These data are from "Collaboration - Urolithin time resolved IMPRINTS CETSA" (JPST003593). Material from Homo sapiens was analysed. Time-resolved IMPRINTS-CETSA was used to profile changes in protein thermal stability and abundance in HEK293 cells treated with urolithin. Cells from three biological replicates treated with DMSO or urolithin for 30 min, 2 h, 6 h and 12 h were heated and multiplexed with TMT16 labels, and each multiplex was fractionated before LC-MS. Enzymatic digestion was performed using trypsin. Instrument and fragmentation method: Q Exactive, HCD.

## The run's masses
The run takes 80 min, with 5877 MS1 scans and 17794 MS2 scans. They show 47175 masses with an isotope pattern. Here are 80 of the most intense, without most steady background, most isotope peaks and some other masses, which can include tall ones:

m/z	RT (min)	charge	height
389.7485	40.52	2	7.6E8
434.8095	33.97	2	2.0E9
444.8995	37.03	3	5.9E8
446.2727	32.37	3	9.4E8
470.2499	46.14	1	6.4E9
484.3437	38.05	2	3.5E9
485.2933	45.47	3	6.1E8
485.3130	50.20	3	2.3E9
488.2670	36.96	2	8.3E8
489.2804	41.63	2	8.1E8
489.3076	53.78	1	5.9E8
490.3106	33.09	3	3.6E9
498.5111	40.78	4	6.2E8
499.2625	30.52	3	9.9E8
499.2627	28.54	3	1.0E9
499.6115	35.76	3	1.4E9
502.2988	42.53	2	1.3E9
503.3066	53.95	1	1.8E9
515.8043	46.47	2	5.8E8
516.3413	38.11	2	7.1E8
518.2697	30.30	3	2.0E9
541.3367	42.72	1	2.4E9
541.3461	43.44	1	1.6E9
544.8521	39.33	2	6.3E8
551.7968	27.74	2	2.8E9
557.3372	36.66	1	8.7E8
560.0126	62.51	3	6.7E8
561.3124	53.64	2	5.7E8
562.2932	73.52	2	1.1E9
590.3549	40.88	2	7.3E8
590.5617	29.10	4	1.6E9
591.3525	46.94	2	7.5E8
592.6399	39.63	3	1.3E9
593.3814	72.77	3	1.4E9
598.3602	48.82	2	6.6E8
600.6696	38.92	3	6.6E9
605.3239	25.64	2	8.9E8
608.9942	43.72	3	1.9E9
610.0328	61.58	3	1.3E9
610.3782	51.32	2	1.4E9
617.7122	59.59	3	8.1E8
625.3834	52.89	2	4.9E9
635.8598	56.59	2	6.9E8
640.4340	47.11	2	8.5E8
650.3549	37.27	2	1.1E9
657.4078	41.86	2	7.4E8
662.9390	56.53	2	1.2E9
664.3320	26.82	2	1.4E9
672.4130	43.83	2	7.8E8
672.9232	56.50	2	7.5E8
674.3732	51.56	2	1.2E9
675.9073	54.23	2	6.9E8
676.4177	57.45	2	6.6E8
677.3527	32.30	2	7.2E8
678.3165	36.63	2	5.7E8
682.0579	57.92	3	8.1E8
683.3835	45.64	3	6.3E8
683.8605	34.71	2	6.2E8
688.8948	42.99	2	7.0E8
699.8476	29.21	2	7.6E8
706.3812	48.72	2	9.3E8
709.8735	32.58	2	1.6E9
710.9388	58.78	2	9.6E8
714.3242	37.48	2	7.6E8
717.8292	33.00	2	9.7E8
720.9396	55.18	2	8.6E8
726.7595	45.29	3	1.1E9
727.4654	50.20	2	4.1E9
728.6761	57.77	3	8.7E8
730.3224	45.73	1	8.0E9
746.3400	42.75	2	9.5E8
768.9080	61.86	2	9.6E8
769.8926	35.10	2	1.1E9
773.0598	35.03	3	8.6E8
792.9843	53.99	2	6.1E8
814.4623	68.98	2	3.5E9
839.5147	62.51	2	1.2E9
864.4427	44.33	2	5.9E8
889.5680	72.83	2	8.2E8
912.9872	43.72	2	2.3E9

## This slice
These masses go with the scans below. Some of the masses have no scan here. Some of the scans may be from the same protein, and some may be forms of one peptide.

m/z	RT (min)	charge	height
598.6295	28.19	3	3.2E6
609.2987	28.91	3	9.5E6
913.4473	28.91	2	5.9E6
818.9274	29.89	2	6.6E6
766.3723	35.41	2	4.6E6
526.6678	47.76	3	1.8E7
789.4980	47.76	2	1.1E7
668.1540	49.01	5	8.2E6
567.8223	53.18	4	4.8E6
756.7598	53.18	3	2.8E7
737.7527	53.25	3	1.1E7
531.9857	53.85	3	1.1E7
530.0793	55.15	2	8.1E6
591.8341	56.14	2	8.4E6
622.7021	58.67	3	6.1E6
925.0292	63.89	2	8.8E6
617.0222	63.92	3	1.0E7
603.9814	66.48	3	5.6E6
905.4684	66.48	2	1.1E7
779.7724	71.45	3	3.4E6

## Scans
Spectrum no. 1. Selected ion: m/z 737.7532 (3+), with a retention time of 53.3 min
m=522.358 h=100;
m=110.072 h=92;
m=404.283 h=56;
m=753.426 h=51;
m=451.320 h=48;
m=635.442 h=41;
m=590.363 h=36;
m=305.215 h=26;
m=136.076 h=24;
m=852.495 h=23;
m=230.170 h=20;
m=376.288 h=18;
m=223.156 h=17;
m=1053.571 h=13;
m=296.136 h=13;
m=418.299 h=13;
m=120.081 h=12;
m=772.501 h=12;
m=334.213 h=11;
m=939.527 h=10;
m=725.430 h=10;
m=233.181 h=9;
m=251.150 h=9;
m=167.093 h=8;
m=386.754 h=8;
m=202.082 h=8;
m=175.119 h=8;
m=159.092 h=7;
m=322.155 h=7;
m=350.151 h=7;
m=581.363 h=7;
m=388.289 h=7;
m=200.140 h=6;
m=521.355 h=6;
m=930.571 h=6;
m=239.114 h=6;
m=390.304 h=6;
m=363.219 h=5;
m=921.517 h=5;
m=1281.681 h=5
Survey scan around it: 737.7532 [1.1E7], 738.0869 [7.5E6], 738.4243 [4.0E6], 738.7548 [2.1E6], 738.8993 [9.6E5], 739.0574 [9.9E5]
Assigned peaks:
mz,ion
522.36,y2
110.07,Imm-H
404.28,b1
753.43,b3
451.32,y1
635.44,y3
590.36,b2
305.22,intact tag
136.08,Imm-Y
852.50,b4
376.29,a1
223.16,int(HI-28)
1053.57,b6
296.14,int(GTH)
772.50,y4
939.53,b5
725.43,a3
251.15,int(HI)
386.75,y4(2+)
202.08,int(SN)
159.09,Imm-W
322.16,int(WY-28)
350.15,int(WY)
930.57,y6
239.11,int(TH)
921.52,b5-18
1281.68,b8
Leading candidate: (+304.21)-VWYVSNIDGTHIAK(+304.21), 99%

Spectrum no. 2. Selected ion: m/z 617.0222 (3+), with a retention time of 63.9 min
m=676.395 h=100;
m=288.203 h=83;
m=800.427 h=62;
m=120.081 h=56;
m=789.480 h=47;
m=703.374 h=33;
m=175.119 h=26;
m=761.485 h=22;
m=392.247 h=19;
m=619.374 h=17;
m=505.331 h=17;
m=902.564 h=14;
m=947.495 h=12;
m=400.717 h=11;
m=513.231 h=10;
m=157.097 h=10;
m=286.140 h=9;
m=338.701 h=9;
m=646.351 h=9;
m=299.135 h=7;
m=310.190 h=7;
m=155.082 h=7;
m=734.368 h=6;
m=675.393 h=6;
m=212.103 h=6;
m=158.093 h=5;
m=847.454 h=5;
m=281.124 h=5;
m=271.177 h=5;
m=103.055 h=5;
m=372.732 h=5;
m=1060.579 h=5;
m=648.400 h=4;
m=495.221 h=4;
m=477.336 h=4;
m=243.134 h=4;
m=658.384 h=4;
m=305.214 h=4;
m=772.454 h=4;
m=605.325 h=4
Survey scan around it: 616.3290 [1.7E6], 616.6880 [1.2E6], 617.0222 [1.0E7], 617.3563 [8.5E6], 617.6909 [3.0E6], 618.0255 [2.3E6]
Assigned peaks:
mz,ion
676.40,b4
288.20,y2
800.43,y8
120.08,Imm-F
789.48,b5
703.37,y7
175.12,y1
761.49,a5
392.25,b1
619.37,b3
505.33,b2
902.56,b6
947.50,y9
400.72,y8(2+)
513.23,int(PGGSVD)
646.35,y6
299.14,int(PGGS)
155.08,int(PG)
212.10,int(PGG)
158.09,y1-17
271.18,y2-17
1060.58,y10
648.40,a4
477.34,a2
658.38,b4-18
305.21,intact tag
772.45,b5-17
Leading candidate: (+304.21)-SINGILFPGGSVDLR, 99%

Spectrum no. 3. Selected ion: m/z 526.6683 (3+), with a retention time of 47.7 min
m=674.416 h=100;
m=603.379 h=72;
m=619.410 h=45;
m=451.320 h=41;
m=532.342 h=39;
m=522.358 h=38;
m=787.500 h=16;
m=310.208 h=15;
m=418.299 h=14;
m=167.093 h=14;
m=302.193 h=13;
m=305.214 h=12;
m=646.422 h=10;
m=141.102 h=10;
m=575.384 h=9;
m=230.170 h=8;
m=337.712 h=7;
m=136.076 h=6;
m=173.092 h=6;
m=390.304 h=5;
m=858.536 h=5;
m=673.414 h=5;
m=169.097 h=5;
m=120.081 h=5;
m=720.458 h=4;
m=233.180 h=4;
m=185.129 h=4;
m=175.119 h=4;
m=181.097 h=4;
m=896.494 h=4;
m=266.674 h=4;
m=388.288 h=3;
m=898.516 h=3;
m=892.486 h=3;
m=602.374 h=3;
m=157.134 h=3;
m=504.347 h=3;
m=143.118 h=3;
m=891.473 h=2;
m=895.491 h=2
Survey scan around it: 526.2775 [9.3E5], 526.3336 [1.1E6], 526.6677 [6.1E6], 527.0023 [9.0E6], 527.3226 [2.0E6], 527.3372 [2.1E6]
Assigned peaks:
mz,ion
674.42,b4
603.38,b3
619.41,y3
451.32,y1
532.34,b2
522.36,y2
787.50,b5
310.21,y3(2+)
418.30,b1
305.21,intact tag
646.42,a4
141.10,int(PA-28)
575.38,a3
173.09,int(AT)
390.30,a1
858.54,b6
169.10,int(PA)
720.46,y4
185.13,int(AL)
157.13,int(AL-28)
504.35,a2
Leading candidate: (+304.21)-LNAALATPAK(+304.21), 99%

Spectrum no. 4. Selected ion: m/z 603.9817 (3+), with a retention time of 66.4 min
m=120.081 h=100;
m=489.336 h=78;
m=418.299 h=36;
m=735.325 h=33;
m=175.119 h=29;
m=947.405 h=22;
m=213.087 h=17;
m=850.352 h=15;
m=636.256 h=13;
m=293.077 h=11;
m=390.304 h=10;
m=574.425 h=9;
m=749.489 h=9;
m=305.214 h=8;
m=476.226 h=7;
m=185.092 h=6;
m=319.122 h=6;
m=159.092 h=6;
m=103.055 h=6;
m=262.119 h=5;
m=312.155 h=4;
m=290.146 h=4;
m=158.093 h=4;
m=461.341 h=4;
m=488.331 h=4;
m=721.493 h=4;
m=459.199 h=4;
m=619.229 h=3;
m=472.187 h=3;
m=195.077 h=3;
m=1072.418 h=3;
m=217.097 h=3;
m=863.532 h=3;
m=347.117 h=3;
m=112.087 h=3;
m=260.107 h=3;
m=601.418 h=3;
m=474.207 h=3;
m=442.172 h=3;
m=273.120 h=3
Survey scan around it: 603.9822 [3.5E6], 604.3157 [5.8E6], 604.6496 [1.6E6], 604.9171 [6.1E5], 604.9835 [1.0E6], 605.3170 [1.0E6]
Assigned peaks:
mz,ion
120.08,Imm-F
489.34,b2
418.30,b1
735.33,y5
175.12,y1
947.41,y7
213.09,int(PD)
850.35,y6
636.26,y4
390.30,a1
574.43,a3
749.49,b4
305.21,intact tag
476.23,y3
185.09,int(PD-28)
319.12,int(C(+57.02)W-28)
159.09,Imm-W
262.12,int(FN)
312.16,int(PDV)
290.15,y2
158.09,y1-17
461.34,a2
721.49,a4
459.20,y3-17
619.23,y4-17
472.19,int(PDVC(+57.02))
863.53,b5
347.12,int(C(+57.02)W)
112.09,Imm-R-17
260.11,int(VC(+57.02))
474.21,y7(2+)
273.12,y2-17
Leading candidate: (+304.21)-LALFNPDVC(+57.02)WDR, 99%

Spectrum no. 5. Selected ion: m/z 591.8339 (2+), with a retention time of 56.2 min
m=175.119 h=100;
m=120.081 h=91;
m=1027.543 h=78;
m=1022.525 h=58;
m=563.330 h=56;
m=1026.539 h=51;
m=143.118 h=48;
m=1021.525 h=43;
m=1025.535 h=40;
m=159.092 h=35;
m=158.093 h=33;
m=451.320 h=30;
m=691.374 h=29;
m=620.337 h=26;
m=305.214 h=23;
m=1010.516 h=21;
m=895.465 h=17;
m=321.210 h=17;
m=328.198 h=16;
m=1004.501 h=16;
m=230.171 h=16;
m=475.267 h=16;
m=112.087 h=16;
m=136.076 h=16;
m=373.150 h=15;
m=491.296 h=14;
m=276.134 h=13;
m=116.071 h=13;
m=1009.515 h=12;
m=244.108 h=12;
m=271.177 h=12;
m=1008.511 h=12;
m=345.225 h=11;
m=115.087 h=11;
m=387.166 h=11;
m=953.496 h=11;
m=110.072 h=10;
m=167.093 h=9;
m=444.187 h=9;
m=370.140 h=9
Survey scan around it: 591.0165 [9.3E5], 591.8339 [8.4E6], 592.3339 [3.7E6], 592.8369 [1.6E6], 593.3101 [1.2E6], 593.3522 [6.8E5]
Assigned peaks:
mz,ion
175.12,y1
120.08,Imm-F
563.33,y5
159.09,Imm-W
158.09,y1-17
691.37,b3
620.34,b2
305.21,intact tag
895.47,b5
328.20,y3-17
475.27,y4-17
112.09,Imm-R-17
491.30,b1
276.13,int(AFG)
271.18,y2-17
345.23,y3
Leading candidate: (+304.21)-WEAFGLR, 99%

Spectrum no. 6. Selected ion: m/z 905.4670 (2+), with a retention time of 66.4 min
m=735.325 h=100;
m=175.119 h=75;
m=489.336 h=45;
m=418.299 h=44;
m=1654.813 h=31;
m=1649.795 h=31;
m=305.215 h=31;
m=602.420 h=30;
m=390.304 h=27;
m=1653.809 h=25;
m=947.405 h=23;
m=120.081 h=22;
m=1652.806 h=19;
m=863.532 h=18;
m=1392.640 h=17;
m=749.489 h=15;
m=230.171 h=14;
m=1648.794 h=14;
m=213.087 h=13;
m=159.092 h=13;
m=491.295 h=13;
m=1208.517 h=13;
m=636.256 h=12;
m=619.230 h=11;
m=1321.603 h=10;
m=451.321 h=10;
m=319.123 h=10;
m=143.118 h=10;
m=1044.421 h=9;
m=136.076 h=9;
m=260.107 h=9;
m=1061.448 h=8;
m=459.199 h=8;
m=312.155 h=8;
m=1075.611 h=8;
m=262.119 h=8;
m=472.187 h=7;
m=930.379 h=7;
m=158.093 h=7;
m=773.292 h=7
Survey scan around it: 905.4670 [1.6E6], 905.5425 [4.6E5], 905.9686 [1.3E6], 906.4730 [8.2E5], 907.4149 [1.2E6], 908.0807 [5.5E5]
The same neutral mass as scan 4, in a different charge state and at about the same time. The peaks in common include that scan's b1, b2, b4, b5, y1, y4, y5 and y7.
Assigned peaks:
mz,ion
735.33,y5
175.12,y1
489.34,b2
418.30,b1
305.22,intact tag
602.42,b3
390.30,a1
947.41,y7
120.08,Imm-F
863.53,b5
1392.64,y11
749.49,b4
213.09,int(PD)
159.09,Imm-W
1208.52,y9
636.26,y4
619.23,y4-17
1321.60,y10
1044.42,y8-17
260.11,int(VC(+57.02))
1061.45,y8
459.20,y3-17
312.16,int(PDV)
1075.61,b7
262.12,int(FN)
472.19,int(PDVC(+57.02))
930.38,y7-17
158.09,y1-17
773.29,int(PDVC(+57.02)WD)
Leading candidate: (+304.21)-LALFNPDVC(+57.02)WDR, 99%

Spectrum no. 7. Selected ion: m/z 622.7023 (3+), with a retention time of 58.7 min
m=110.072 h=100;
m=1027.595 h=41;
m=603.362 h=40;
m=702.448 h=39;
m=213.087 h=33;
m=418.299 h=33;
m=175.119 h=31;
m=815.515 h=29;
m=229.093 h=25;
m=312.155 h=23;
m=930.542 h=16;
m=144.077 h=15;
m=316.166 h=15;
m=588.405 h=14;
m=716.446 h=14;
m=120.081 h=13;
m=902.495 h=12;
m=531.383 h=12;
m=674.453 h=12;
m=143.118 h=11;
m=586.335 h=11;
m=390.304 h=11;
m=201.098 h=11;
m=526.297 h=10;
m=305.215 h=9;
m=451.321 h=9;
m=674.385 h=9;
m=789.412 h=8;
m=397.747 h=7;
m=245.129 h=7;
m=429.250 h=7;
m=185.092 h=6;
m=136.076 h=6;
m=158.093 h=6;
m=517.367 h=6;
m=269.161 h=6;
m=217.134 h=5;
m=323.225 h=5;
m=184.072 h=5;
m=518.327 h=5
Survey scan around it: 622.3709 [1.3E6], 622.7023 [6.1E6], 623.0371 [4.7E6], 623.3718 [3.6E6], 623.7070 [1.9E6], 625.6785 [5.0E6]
Assigned peaks:
mz,ion
110.07,Imm-H
1027.60,y9
603.36,y5
702.45,b4
213.09,int(PD)
418.30,b1
175.12,y1
815.52,y7
312.16,int(PDV)
930.54,y8
316.17,int(PFA)
588.41,b3
716.45,y6
120.08,Imm-F
531.38,b2
674.45,a4
586.34,y5-17
390.30,a1
526.30,b7(2+)
305.22,intact tag
245.13,int(PF)
429.25,int(LPFA)
185.09,int(PD-28)
158.09,y1-17
217.13,int(PF-28)
Leading candidate: (+304.21)-LIGNHPDVLPFALR, 99%

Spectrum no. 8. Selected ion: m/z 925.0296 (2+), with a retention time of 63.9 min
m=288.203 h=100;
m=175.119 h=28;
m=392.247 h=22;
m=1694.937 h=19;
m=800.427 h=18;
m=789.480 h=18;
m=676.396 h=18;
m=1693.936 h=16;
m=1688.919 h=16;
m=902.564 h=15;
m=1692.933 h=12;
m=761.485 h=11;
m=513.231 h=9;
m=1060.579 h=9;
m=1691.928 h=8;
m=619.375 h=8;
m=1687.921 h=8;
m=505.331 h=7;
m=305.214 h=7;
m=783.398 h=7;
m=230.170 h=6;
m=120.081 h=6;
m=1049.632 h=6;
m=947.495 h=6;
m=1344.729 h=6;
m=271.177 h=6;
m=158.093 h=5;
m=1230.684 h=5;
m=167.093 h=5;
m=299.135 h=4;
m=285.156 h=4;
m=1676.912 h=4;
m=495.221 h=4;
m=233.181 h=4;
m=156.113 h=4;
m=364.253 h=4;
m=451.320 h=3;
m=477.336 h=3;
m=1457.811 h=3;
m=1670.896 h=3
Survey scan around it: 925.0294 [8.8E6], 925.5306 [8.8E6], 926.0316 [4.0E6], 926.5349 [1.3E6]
Same neutral mass as scan 2, in a different charge state and at about the same time. Recurring here: scan 2's b4, b5, b6, y1, y2, y8, y9 and y10.
Assigned peaks:
mz,ion
288.20,y2
175.12,y1
392.25,b1
800.43,y8
789.48,b5
676.40,b4
902.56,b6
761.49,a5
513.23,int(PGGSVD)
1060.58,y10
619.38,b3
505.33,b2
305.21,intact tag
783.40,y8-17
120.08,Imm-F
1049.63,b7
947.50,y9
1344.73,y13
271.18,y2-17
158.09,y1-17
1230.68,y12
299.14,int(PGGS)
285.16,int(ING)
364.25,a1
477.34,a2
1457.81,y14
Leading candidate: (+304.21)-SINGILFPGGSVDLR, 99%

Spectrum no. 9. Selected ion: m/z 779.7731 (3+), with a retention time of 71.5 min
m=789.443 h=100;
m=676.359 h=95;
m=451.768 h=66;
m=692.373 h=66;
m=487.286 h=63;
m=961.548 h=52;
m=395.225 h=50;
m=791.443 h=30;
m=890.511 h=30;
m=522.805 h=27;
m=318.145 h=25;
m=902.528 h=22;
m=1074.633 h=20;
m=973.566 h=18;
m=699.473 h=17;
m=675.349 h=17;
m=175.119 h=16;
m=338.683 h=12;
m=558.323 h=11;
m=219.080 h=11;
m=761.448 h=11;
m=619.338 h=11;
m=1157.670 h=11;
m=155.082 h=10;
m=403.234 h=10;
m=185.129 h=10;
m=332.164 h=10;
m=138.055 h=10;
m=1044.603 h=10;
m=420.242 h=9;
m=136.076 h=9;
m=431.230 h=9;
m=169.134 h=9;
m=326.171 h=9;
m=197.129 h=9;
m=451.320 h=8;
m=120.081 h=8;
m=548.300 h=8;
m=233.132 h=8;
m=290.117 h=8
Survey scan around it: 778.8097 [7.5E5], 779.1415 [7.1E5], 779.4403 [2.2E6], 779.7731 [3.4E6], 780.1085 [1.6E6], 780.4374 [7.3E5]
Assigned peaks:
mz,ion
789.44,b6
676.36,b5
692.37,y6
961.55,y9
791.44,y7
890.51,y8
318.15,int(PGY)
902.53,b7
1074.63,y10
973.57,b8
675.35,y6-17
175.12,y1
219.08,int(AM(+15.99))
761.45,a6
619.34,b4
1157.67,y11-64
155.08,int(PG)
185.13,int(LA)
332.16,int(AM(+15.99)I)
1044.60,b9
420.24,b1
136.08,Imm-Y
431.23,int(M(+15.99)IAV)
169.13,int(VP-28)
197.13,int(VP)
548.30,b3
290.12,int(AAM(+15.99))
Leading candidate: (+304.21)-DAGAGLLAAAM(+15.99)IAVVPGYISR picked at isotope +1, 99%

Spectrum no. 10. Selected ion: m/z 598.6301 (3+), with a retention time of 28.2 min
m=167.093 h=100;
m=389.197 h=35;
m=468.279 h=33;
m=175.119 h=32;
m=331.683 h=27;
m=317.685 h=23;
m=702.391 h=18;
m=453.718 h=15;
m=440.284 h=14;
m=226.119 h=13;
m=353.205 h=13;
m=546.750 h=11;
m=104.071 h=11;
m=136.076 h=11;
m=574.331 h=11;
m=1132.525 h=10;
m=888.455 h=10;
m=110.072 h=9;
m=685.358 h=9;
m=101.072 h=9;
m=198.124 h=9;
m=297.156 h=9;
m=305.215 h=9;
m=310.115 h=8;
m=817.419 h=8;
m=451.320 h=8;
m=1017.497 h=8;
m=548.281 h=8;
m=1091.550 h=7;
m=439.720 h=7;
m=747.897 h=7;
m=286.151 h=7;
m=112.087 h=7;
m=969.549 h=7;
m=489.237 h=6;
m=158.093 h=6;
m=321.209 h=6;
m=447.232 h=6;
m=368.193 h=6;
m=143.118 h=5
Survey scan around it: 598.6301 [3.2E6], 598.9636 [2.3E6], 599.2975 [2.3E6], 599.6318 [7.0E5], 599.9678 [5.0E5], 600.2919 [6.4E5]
Assigned peaks:
mz,ion
389.20,b3(2+)
468.28,b1
175.12,y1
331.68,b2(2+)
702.39,y6
453.72,b4(2+)
440.28,a1
546.75,b6(2+)
136.08,Imm-Y
574.33,y5
1132.53,y10
888.46,y8
110.07,Imm-H
685.36,y6-17
101.07,Imm-Q
305.22,intact tag
310.12,int(H(+57.02)D)
817.42,y7
1017.50,y9
286.15,y2-17
112.09,Imm-R-17
489.24,b5(2+)
158.09,y1-17
Leading candidate: (+304.21)-YH(+57.02)DEADQSALQR, 90%

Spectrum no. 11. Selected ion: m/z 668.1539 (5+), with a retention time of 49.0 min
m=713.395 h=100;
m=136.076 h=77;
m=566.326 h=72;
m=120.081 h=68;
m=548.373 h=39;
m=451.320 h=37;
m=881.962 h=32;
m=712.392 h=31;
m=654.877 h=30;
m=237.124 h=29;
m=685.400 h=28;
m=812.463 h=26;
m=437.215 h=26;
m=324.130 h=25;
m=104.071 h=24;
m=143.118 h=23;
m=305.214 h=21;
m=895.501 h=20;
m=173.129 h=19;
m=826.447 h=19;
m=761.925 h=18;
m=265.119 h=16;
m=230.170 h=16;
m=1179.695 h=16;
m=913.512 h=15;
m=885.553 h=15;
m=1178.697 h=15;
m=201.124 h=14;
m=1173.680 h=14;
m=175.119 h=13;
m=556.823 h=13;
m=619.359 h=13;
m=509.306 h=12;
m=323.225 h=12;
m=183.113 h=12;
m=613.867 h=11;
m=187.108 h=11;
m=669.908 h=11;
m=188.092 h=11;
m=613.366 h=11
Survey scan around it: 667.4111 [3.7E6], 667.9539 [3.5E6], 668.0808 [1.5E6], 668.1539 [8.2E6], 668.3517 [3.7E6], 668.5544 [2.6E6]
Assigned peaks: nothing assigned
Leading candidate: no reliable match

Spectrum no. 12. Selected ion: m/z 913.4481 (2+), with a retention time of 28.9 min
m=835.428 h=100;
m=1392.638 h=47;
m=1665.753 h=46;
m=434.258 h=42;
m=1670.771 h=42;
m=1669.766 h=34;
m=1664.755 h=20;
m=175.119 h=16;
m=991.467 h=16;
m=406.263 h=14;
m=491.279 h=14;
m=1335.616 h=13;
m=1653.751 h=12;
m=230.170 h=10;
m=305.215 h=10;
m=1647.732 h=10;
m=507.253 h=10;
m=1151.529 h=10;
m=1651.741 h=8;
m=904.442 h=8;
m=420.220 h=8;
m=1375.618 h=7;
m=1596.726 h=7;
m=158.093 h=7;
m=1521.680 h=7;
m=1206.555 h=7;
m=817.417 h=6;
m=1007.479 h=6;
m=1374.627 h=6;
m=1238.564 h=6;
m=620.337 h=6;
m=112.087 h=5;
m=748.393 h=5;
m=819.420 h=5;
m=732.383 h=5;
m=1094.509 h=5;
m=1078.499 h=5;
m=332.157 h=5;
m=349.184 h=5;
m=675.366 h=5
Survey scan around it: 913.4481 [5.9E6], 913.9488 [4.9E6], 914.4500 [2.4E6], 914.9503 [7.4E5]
Assigned peaks:
mz,ion
835.43,y8
1392.64,y15
434.26,b1
175.12,y1
991.47,b8
406.26,a1
491.28,b2
1335.62,y14
305.22,intact tag
507.25,y5
1151.53,y12
904.44,precursor-18(2+)
420.22,y4
1375.62,y15-17
158.09,y1-17
1206.56,b10
817.42,y8-18
1007.48,y10
1374.63,y15-18
1238.56,y13
620.34,y6
112.09,Imm-R-17
748.39,y7
819.42,b6
732.38,b5
1094.51,y11
1078.50,b9
332.16,y3-17
349.18,y3
675.37,b4
Leading candidate: (+304.21)-EGPSGSGDSQLSASSR, 99%

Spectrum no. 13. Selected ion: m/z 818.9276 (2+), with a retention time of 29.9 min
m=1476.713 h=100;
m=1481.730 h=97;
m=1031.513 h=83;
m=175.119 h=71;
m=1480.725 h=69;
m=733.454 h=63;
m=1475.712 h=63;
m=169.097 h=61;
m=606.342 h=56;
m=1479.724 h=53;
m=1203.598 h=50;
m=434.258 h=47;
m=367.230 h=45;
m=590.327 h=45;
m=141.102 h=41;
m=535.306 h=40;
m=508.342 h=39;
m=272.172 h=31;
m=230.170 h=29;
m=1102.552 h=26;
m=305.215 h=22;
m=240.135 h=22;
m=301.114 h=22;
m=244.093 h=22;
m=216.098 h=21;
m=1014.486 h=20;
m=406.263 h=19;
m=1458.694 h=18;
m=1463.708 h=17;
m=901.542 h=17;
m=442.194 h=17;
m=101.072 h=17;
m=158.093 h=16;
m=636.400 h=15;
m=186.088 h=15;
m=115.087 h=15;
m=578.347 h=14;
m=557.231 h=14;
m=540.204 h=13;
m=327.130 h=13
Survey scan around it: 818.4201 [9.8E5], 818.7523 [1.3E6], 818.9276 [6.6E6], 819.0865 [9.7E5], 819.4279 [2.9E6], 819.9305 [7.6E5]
Assigned peaks:
mz,ion
1031.51,y10
175.12,y1
606.34,b3
1203.60,y12
434.26,b1
590.33,y5
535.31,b2
1102.55,y11
305.22,intact tag
216.10,int(GGT)
1014.49,y10-17
406.26,a1
442.19,int(PGGTE)
101.07,Imm-Q
158.09,y1-17
578.35,a3
Leading candidate: (+304.21)-ETAPGGTESQSLR, 90%

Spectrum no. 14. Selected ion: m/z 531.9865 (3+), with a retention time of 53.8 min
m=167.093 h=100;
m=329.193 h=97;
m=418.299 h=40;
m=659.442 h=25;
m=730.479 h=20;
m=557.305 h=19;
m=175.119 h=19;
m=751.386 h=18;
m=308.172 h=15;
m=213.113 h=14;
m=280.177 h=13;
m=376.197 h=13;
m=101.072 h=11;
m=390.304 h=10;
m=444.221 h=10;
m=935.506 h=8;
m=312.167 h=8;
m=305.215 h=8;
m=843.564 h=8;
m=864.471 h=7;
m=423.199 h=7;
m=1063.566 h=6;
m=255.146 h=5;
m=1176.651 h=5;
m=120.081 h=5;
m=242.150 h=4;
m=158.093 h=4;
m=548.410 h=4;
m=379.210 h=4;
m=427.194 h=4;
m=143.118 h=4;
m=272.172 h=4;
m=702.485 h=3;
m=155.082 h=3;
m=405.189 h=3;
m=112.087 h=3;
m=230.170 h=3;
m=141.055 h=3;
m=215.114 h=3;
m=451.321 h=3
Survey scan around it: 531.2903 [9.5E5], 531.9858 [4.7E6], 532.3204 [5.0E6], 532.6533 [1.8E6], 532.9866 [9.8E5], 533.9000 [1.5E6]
Assigned peaks:
mz,ion
329.19,y3
418.30,b1
659.44,b3
730.48,b4
557.31,y5
175.12,y1
751.39,y6
308.17,int(LH(+57.02))
280.18,int(LH(+57.02)-28)
376.20,y6(2+)
101.07,Imm-Q
390.30,a1
444.22,y4
935.51,y8
312.17,y3-17
305.22,intact tag
843.56,b5
864.47,y7
423.20,int(H(+57.02)ID)
1063.57,y9
255.15,y2-17
1176.65,y10
242.15,int(LQ)
158.09,y1-17
379.21,int(ALH(+57.02))
427.19,y4-17
272.17,y2
702.49,a4
155.08,int(GP)
112.09,Imm-R-17
Leading candidate: (+304.21)-LLQALH(+57.02)IDGPR, 90%

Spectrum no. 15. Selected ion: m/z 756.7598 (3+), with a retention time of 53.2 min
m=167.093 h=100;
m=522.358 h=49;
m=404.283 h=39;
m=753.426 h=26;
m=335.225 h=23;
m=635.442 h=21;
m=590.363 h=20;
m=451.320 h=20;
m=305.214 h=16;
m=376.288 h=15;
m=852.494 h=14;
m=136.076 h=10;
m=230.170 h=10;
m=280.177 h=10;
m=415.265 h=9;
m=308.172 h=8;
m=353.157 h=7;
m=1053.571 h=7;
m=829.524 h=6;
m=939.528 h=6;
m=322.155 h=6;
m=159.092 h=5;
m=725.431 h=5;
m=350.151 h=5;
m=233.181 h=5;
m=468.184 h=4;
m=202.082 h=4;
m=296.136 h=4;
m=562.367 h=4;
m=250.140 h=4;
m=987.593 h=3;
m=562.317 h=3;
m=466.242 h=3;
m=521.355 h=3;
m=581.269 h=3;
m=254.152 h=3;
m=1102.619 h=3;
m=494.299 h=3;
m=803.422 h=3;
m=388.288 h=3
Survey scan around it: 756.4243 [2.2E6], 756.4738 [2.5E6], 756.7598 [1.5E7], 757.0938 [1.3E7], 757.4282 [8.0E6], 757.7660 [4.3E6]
Against scan 1, the neutral mass is about 57.02 Da heavier. Shared peaks include that scan's b2, b3, b4, b5, b6, y1, y2 and y3. Moved by the same mass, divided by the ion's charge: that scan's y4 to 829.52, y4(2+) to 415.27, y6 to 987.59.
Assigned peaks:
mz,ion
522.36,y2
404.28,b1
753.43,b3
635.44,y3
590.36,b2
451.32,y1
305.21,intact tag
376.29,a1
852.49,b4
136.08,Imm-Y
280.18,int(H(+57.02)I-28)
415.27,y4(2+)
308.17,int(H(+57.02)I)
353.16,int(GTH(+57.02))
1053.57,b6
829.52,y4
939.53,b5
322.16,int(WY-28)
159.09,Imm-W
725.43,a3
350.15,int(WY)
468.18,int(DGTH(+57.02))
202.08,int(SN)
296.14,int(TH(+57.02))
562.37,a2
987.59,y6
466.24,int(GTH(+57.02)I)
1102.62,y7
494.30,y6(2+)
Leading candidate: (+304.21)-VWYVSNIDGTH(+57.02)IAK(+304.21), 90%

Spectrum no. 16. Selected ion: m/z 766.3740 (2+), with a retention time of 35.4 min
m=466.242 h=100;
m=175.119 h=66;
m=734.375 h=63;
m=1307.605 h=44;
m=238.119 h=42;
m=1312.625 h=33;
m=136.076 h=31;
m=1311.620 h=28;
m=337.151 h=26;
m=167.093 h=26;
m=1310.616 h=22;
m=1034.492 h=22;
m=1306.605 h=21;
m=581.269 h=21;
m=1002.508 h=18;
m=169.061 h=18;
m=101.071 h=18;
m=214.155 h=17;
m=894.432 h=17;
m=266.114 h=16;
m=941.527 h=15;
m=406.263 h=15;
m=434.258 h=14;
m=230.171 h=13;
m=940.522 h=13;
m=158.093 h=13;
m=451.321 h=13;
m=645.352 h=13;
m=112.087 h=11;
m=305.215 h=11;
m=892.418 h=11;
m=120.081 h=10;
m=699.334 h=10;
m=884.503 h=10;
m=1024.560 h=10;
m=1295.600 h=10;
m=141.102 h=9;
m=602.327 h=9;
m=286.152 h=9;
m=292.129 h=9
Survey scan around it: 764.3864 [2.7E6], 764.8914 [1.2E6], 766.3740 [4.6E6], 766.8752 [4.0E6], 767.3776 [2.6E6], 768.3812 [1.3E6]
Assigned peaks:
mz,ion
466.24,y3
175.12,y1
734.38,precursor-64(2+)
136.08,Imm-Y
1034.49,y9-64
581.27,y4
1002.51,b7-64
101.07,Imm-Q
894.43,y7
406.26,a1
434.26,b1
158.09,y1-17
645.35,b4-64
112.09,Imm-R-17
305.22,intact tag
286.15,y2-17
Leading candidate: (+304.21)-EGM(+15.99)ALEDYQR, 99%

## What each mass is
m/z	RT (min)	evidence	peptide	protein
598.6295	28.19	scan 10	(+304.21)-YH(+57.02)DEADQSALQR	GTF3C1
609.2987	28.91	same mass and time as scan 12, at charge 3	(+304.21)-EGPSGSGDSQLSASSR	GTF3C1
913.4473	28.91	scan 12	(+304.21)-EGPSGSGDSQLSASSR	GTF3C1
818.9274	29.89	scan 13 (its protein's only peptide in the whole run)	(+304.21)-ETAPGGTESQSLR	ARHGAP18 (rests on one peptide)
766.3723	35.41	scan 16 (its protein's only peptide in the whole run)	(+304.21)-EGM(+15.99)ALEDYQR	GLE1 (rests on one peptide)
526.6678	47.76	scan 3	(+304.21)-LNAALATPAK(+304.21)	MDN1
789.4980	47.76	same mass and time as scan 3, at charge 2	(+304.21)-LNAALATPAK(+304.21)	MDN1
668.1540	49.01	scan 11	unassigned	-
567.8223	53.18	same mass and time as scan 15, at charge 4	(+304.21)-VWYVSNIDGTH(+57.02)IAK(+304.21)	GPI
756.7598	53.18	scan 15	(+304.21)-VWYVSNIDGTH(+57.02)IAK(+304.21)	GPI
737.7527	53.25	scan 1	(+304.21)-VWYVSNIDGTHIAK(+304.21)	GPI
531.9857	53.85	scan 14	(+304.21)-LLQALH(+57.02)IDGPR	MDN1
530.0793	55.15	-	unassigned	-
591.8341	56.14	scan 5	(+304.21)-WEAFGLR	MDN1
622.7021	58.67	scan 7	(+304.21)-LIGNHPDVLPFALR	MDN1
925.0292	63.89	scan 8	(+304.21)-SINGILFPGGSVDLR	GGH
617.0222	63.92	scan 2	(+304.21)-SINGILFPGGSVDLR	GGH
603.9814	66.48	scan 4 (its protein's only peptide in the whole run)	(+304.21)-LALFNPDVC(+57.02)WDR	NDUFA4 (rests on one peptide)
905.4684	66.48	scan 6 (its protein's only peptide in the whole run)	(+304.21)-LALFNPDVC(+57.02)WDR	NDUFA4 (rests on one peptide)
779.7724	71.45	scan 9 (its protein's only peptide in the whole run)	(+304.21)-DAGAGLLAAAM(+15.99)IAVVPGYISR picked at isotope +1	STT3A (rests on one peptide)

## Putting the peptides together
- Scans 3, 5, 7 and 14: 4 peptides of Midasin (MDN1, Q9NU22). These scans cover residues 101-114, 793-799, 3350-3360 and 4206-4215 of its 5596 residues.
- Scans 10 and 12: 2 peptides of General transcription factor 3C polypeptide 1 (GTF3C1, Q12789). These scans cover residues 743-758 and 1246-1257 of its 2109 residues.